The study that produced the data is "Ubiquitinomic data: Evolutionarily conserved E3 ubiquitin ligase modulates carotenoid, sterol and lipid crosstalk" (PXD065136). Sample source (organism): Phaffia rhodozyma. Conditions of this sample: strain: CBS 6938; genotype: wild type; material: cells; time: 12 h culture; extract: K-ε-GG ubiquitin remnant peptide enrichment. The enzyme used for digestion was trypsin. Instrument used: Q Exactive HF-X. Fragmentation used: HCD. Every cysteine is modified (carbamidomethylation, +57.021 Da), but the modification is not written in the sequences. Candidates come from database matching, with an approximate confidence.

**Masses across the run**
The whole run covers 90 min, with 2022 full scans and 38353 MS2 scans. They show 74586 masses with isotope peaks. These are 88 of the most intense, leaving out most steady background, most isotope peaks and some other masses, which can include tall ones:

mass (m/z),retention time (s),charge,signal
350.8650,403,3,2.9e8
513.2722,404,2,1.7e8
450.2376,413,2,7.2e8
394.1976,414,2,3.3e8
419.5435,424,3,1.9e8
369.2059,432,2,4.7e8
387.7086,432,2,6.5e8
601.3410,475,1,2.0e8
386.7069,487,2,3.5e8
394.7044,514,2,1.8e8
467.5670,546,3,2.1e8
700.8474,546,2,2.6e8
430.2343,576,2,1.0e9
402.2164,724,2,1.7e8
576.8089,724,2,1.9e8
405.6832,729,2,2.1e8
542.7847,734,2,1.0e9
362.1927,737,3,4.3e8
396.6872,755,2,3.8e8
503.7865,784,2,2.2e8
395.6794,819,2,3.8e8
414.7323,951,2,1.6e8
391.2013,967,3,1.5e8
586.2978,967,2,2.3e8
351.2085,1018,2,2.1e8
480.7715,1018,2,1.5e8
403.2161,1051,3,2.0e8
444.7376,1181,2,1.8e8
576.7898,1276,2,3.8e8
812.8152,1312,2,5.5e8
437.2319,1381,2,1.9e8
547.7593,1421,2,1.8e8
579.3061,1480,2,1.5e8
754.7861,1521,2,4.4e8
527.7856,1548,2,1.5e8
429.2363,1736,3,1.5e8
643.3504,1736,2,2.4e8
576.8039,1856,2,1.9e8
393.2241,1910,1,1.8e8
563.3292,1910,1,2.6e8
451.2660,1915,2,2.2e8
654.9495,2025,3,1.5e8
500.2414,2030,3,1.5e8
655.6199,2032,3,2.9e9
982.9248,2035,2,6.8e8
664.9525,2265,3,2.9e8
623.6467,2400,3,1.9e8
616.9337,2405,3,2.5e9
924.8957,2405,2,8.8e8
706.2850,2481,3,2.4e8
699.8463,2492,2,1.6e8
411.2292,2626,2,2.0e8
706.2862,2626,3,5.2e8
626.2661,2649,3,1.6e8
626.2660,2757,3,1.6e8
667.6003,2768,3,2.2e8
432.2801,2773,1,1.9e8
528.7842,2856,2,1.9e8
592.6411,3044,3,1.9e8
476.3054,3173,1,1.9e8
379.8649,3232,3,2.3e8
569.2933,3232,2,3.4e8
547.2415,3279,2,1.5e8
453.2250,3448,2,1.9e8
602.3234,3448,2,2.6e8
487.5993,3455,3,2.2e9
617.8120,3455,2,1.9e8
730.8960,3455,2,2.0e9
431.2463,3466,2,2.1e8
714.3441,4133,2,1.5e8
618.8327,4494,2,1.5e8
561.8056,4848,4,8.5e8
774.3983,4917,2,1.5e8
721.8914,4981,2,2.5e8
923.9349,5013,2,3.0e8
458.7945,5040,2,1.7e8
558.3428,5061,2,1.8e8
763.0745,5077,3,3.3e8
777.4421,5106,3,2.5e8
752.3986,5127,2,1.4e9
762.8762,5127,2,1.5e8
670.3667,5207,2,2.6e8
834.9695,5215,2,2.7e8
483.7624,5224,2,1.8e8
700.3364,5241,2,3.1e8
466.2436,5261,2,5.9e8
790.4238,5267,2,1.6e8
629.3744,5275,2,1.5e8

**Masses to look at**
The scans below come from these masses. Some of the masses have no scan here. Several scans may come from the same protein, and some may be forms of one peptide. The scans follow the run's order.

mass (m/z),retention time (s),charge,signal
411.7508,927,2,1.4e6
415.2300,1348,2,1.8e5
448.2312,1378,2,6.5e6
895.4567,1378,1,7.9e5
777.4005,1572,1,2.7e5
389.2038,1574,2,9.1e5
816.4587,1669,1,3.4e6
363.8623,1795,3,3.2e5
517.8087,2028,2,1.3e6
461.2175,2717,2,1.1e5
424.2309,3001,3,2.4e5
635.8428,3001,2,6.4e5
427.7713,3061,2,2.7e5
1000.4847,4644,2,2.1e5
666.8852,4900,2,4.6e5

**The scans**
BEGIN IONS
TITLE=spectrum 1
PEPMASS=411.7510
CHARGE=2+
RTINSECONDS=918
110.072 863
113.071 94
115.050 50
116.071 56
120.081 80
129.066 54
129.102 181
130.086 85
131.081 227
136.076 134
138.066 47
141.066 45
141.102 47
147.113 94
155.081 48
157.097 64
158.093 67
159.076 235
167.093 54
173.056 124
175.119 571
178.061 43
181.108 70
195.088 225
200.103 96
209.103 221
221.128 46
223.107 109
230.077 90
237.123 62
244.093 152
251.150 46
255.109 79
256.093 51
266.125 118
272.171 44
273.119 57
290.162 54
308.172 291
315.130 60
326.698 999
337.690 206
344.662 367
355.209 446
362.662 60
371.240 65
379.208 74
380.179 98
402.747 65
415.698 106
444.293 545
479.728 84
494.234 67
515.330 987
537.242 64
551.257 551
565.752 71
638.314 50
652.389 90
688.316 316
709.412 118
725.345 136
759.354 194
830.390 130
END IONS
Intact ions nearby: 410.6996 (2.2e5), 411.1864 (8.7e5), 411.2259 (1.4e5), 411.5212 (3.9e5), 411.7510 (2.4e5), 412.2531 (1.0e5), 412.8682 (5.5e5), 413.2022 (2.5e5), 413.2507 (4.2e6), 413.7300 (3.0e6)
Fragment annotation: 110.07 imm(H) | 129.07 internal-AG | 158.09 y1-NH3 | 167.09 internal-GH-CO | 175.12 y1 | 181.11 internal-HA-CO | 195.09 internal-GH | 209.10 internal-HA | 266.13 internal-GHA | 290.16 b3-H2O | 308.17 b3 | 326.70 y6++ | 355.21 y7++ | 379.21 b4 | 402.75 prec-H2O++ | 444.29 y4 | 515.33 y5 | 652.39 y6 | 709.41 y7
Match: LGHAGIVR
Probability correct: 99%
Close rivals: none in contention

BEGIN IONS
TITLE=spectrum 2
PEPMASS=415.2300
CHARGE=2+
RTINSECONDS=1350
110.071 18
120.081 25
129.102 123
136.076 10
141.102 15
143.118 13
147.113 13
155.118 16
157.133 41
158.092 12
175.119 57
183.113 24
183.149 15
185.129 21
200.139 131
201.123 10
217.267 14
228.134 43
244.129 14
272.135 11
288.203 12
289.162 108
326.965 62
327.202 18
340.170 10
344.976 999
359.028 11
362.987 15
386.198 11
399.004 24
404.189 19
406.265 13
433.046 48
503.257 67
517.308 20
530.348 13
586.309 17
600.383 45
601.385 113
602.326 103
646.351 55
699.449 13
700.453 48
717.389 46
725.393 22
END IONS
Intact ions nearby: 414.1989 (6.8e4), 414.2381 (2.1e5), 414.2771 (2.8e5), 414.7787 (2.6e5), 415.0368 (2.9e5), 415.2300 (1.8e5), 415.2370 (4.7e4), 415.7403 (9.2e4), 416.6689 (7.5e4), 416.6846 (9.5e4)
Fragment annotation: 158.09 y1-NH3 | 175.12 y1 | 200.14 a2 | 228.13 b2 | 272.14 y2-NH3 | 289.16 y2 | 327.20 b3 | 404.19 y3 | 503.26 y4 | 602.33 y5
Match: NLVVDNR
Probability correct: 99%
Close rivals: none in contention

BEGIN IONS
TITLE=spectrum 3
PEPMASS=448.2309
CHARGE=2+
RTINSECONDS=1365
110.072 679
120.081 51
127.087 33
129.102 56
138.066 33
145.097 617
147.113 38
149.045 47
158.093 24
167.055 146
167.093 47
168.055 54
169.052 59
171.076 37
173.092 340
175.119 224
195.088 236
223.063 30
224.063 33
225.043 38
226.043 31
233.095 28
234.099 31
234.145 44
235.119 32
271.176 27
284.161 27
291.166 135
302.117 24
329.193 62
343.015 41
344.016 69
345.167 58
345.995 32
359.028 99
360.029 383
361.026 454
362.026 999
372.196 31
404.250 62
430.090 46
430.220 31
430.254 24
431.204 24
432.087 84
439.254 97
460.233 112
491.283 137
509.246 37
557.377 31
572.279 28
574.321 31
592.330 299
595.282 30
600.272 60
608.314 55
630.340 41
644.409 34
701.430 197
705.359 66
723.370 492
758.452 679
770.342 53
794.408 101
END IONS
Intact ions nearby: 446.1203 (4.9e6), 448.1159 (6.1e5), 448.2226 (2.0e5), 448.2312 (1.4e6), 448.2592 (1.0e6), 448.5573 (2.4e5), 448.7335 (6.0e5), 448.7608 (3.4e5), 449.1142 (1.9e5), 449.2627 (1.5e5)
Fragment annotation: 129.10 y1-H2O | 145.10 a2 | 147.11 y1 | 173.09 b2 | 234.15 y2 | 291.17 y3 | 404.25 y4 | 491.28 y5 | 574.32 y6-H2O | 592.33 y6 | 705.36 y7-H2O | 723.37 y7 | 794.41 y8
Match: TAMTSLGSK
Probability correct: 99%
Close rivals: none in contention
Probable co-eluting peptide: HGGSGLVLR/2 at m/z 448.26, with 175.12 y1 | 195.09 b2 | 509.25 b6 | 557.38 y5 | 608.31 b7 | 644.41 y6 | 701.43 y7 | 758.45 y8

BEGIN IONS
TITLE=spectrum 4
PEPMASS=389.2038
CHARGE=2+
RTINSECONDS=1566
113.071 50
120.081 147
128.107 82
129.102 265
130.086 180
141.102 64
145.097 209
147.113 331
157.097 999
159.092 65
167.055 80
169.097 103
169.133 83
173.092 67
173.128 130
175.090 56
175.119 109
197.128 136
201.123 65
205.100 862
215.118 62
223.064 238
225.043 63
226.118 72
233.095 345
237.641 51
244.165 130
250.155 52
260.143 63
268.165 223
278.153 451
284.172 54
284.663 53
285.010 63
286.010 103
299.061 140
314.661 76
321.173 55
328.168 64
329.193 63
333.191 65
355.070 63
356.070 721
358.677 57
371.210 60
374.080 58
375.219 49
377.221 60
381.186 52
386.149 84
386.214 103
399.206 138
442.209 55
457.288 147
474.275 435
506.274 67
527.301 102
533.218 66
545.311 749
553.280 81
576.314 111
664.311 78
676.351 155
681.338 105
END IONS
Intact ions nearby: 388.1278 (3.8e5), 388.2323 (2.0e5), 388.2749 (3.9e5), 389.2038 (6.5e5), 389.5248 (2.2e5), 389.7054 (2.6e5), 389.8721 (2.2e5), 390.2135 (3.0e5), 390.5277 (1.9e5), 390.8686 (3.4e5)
Fragment annotation: 129.10 y1-H2O | 130.09 y1-NH3 | 147.11 y1 | 205.10 a2 | 233.10 b2 | 237.64 y4++ | 260.14 y2-H2O | 268.17 internal-APV | 278.15 y2 | 328.17 internal-PVM | 377.22 y3 | 399.21 internal-MAPV | 474.28 y4 | 545.31 y5 | 676.35 y6
Match: TMAPVMK
Probability correct: 99%
Close rivals: none in contention

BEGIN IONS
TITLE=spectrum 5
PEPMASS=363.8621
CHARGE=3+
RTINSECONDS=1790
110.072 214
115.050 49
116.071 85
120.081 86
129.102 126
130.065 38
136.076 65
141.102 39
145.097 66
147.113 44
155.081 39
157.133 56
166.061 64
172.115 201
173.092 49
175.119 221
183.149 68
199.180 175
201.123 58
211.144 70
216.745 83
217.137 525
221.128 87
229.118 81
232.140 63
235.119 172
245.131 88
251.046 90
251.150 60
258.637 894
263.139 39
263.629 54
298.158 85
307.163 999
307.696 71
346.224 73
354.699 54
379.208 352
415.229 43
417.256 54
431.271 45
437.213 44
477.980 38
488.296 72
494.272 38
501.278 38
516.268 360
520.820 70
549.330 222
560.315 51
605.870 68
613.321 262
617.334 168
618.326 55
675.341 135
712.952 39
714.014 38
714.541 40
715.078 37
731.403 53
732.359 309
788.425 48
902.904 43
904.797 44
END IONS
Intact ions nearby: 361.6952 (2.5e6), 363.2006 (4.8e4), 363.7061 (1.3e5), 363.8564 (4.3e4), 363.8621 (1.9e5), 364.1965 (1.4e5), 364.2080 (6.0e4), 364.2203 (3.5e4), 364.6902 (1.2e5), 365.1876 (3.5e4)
Fragment annotation: 175.12 y1 | 217.14 a2 | 245.13 b2 | 417.26 y2 | 488.30 y3 | 617.33 y4 | 732.36 y5
Match: MIIDEAK(+114.04)R
Probability correct: 99%
Close rivals: none in contention

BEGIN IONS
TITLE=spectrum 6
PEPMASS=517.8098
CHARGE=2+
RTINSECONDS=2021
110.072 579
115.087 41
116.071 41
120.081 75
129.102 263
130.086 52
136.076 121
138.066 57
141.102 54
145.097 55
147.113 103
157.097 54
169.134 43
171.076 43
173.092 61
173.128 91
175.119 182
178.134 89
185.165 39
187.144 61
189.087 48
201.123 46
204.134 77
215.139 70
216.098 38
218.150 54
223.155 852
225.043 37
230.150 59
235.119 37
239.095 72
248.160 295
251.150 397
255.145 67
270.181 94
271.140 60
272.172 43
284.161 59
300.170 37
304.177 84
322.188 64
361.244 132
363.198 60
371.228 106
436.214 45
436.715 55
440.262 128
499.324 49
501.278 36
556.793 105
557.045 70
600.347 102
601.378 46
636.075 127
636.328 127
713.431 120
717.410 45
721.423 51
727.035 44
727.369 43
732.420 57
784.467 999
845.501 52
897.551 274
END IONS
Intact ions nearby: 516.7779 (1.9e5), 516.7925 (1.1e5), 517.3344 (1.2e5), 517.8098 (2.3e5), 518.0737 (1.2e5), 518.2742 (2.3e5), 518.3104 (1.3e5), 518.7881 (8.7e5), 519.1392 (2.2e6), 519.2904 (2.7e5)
Fragment annotation: 110.07 imm(H) | 175.12 y1 | 223.16 a2 | 251.15 b2 | 255.15 y2-NH3 | 272.17 y2 | 304.18 b3-H2O | 322.19 b3 | 501.28 y4 | 600.35 y5 | 713.43 y6 | 784.47 y7 | 897.55 y8
Match: HIALVQTPR
Probability correct: 99%
Close rivals: none in contention

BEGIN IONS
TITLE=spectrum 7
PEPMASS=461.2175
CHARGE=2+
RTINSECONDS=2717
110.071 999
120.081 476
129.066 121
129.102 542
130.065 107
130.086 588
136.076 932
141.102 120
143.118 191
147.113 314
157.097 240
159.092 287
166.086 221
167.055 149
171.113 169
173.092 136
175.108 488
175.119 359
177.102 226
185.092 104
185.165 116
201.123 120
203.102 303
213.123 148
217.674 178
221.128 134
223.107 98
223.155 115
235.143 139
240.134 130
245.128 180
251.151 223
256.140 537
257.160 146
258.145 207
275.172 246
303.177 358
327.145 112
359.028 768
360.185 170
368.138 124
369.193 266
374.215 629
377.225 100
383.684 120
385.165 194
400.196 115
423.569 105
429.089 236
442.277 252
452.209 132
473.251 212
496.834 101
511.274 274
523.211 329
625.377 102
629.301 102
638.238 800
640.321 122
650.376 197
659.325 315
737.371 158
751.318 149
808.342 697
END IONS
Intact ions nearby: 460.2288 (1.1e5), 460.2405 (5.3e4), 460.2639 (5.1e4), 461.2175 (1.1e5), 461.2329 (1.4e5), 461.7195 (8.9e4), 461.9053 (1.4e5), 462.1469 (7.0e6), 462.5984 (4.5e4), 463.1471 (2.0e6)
Fragment annotation: 143.12 a2 | 171.11 b2 | 175.12 y1 | 452.21 prec-H2O++ | 523.21 y4 | 638.24 y5 | 751.32 y6 | 808.34 y7
Match: LGIDCMGR
Probability correct: 90%
Close rivals: none in contention

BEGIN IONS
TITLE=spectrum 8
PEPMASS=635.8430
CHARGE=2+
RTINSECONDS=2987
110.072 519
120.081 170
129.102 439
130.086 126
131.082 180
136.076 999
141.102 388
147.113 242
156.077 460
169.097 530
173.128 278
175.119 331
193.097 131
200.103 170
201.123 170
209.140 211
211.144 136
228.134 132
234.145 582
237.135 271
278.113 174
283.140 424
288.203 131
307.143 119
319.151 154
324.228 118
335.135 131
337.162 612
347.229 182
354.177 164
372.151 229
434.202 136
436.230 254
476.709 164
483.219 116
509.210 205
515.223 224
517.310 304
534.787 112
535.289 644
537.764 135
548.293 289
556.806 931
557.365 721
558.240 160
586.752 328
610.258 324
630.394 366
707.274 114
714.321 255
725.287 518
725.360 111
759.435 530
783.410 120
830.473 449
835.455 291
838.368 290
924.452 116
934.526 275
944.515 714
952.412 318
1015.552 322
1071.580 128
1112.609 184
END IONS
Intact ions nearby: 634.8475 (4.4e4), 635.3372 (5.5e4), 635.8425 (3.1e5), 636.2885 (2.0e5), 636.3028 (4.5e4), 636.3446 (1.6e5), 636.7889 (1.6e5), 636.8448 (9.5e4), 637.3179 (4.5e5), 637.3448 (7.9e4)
Fragment annotation: 110.07 imm(H) | 129.10 y1-H2O | 130.09 y1-NH3 | 136.08 imm(Y) | 147.11 y1 | 200.10 b2 | 234.15 y2 | 319.15 b3-H2O | 324.23 internal-PLI | 337.16 b3 | 347.23 y3 | 436.23 b4 | 515.22 internal-HVYD | 557.37 y5 | 714.32 b6 | 835.46 y7 | 924.45 b8 | 934.53 y8 | 1071.58 y9
Match: AQHVYDPLISK
Probability correct: 99%
Close rivals: none in contention

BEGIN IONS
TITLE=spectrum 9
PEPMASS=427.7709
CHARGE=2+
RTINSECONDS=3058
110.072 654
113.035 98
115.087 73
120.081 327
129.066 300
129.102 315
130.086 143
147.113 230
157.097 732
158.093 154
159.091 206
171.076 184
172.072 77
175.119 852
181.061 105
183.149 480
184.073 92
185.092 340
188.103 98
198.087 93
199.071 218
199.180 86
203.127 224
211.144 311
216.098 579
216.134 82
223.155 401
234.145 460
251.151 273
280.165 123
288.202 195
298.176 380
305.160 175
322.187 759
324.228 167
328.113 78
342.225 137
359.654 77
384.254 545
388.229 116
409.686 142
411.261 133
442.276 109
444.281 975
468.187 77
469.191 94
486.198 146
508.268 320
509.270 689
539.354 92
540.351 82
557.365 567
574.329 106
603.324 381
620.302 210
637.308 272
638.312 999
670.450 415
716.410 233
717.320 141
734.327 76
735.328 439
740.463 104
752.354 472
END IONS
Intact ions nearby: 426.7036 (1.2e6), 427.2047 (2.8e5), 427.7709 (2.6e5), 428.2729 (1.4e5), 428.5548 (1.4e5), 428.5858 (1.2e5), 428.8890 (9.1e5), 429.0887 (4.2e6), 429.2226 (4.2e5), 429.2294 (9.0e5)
Fragment annotation: 129.10 y1-H2O | 130.09 y1-NH3 | 147.11 y1 | 157.10 a2 | 185.09 b2 | 216.13 y2-H2O | 234.15 y2 | 280.17 b3-H2O | 298.18 b3 | 324.23 internal-PIL | 384.25 y7++ | 411.26 b4 | 444.28 y4 | 539.35 y5-H2O | 557.37 y5 | 670.45 y6
Match: SPILPISK
Probability correct: 99%
Close rivals: none in contention

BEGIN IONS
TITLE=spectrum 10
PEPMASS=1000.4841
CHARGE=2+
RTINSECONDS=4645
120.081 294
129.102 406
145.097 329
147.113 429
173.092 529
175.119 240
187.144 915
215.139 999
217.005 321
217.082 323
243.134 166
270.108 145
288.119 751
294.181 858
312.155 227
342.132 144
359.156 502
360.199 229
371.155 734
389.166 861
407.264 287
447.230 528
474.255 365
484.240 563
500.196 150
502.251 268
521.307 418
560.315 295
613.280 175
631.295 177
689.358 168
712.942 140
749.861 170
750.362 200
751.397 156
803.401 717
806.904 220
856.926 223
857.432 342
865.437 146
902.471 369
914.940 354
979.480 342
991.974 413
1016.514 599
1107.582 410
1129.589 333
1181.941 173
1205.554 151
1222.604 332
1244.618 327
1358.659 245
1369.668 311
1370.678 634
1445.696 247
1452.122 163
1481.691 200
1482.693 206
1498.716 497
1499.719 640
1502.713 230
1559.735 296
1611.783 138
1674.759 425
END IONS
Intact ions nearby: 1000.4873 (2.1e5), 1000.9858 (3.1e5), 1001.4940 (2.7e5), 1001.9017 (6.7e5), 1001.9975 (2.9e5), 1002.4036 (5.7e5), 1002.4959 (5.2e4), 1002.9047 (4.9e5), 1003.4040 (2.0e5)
Fragment annotation: 120.08 imm(F) | 129.10 y1-H2O | 145.10 a2 | 147.11 y1 | 173.09 b2 | 187.14 internal-TI-CO | 215.14 internal-TI | 217.08 internal-DT | 243.13 internal-IE | 270.11 b3-H2O | 288.12 b3 | 294.18 y2 | 371.16 b4-H2O | 389.17 b4 | 407.26 y3 | 474.26 a5 | 484.24 b5-H2O | 502.25 b5 | 521.31 y4 | 613.28 b6-H2O | 631.30 b6 | 749.86 y12++ | 750.36 y12++ 13C | 751.40 y6 | 856.93 y14++ | 857.43 y14++ 13C | 865.44 y7 | 979.48 y8 | 991.97 prec-NH3++ | 1107.58 y9 | 1222.60 y10 | 1369.67 y11 | 1481.69 y12-NH3 | 1482.69 y12-NH3 13C | 1498.72 y12 | 1499.72 y12 13C
Match: TADTIEFDKNNTENLFK
Probability correct: 99%
Close rivals: none in contention

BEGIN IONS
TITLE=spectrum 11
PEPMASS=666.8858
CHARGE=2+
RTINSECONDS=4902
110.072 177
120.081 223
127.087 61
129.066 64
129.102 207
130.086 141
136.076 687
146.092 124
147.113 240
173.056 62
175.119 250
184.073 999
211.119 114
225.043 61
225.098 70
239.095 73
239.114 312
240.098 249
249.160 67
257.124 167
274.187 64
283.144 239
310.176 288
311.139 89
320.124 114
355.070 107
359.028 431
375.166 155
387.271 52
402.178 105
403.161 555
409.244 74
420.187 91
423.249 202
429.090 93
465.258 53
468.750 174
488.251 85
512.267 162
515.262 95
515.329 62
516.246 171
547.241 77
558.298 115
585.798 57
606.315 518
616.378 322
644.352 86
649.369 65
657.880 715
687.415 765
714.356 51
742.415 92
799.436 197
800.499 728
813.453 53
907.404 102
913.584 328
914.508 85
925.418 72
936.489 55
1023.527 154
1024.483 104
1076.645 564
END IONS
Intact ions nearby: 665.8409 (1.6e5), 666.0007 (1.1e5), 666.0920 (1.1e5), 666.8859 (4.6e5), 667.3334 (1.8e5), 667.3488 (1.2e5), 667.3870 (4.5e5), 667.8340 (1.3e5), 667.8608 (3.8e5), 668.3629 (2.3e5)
Fragment annotation: 136.08 imm(Y) | 175.12 y1 | 239.11 b2-H2O | 240.10 b2-NH3 | 257.12 b2 | 274.19 y2 | 387.27 y3 | 402.18 b3-H2O | 403.16 b3-NH3 | 420.19 b3 | 515.26 b4-H2O | 515.33 y4 | 516.25 b4-NH3 | 616.38 y5 | 657.88 prec-H2O++ | 687.42 y6 | 800.50 y7 | 913.58 y8 | 1076.65 y9
Match: QQYLLATQLVR
Probability correct: 99%
Close rivals: none in contention

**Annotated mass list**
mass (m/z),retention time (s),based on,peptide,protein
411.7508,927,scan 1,LGHAGIVR,T-complex protein 1 subunit epsilon (A0A0F7SH22)
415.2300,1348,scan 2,NLVVDNR,T-complex protein 1 subunit epsilon (A0A0F7SH22)
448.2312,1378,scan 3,TAMTSLGSK,T-complex protein 1 subunit epsilon (A0A0F7SH22)
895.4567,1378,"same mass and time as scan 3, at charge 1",TAMTSLGSK,T-complex protein 1 subunit epsilon (A0A0F7SH22)
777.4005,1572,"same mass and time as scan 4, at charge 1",TMAPVMK,Exopolyphosphatases and related proteins (A0A0F7SY43)
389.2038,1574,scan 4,TMAPVMK,Exopolyphosphatases and related proteins (A0A0F7SY43)
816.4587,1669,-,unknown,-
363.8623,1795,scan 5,MIIDEAK(+114.04)R,T-complex protein 1 subunit epsilon (A0A0F7SH22)
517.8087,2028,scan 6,HIALVQTPR,Exopolyphosphatases and related proteins (A0A0F7SY43)
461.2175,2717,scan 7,LGIDCMGR,T-complex protein 1 subunit epsilon (A0A0F7SH22)
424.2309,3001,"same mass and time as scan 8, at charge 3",AQHVYDPLISK,T-complex protein 1 subunit epsilon (A0A0F7SH22)
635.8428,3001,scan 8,AQHVYDPLISK,T-complex protein 1 subunit epsilon (A0A0F7SH22)
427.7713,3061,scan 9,SPILPISK,Exopolyphosphatases and related proteins (A0A0F7SY43)
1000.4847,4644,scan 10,TADTIEFDKNNTENLFK,T-complex protein 1 subunit epsilon (A0A0F7SH22)
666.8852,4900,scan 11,QQYLLATQLVR,T-complex protein 1 subunit epsilon (A0A0F7SH22)

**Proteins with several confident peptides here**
- Scans 1, 2, 3, 5, 7, 8, 10 and 11: 8 peptides of T-complex protein 1 subunit epsilon (A0A0F7SH22, Phaffia rhodozyma). These scans cover residues 152-177, 354-361, 394-401, 412-418, 490-497, 504-514 and 516-526 of its 543 residues.
- Scans 4, 6 and 9: 3 peptides of Exopolyphosphatases and related proteins (A0A0F7SY43, Phaffia rhodozyma). These scans cover residues 199-207, 455-462 and 608-614 of its 621 residues.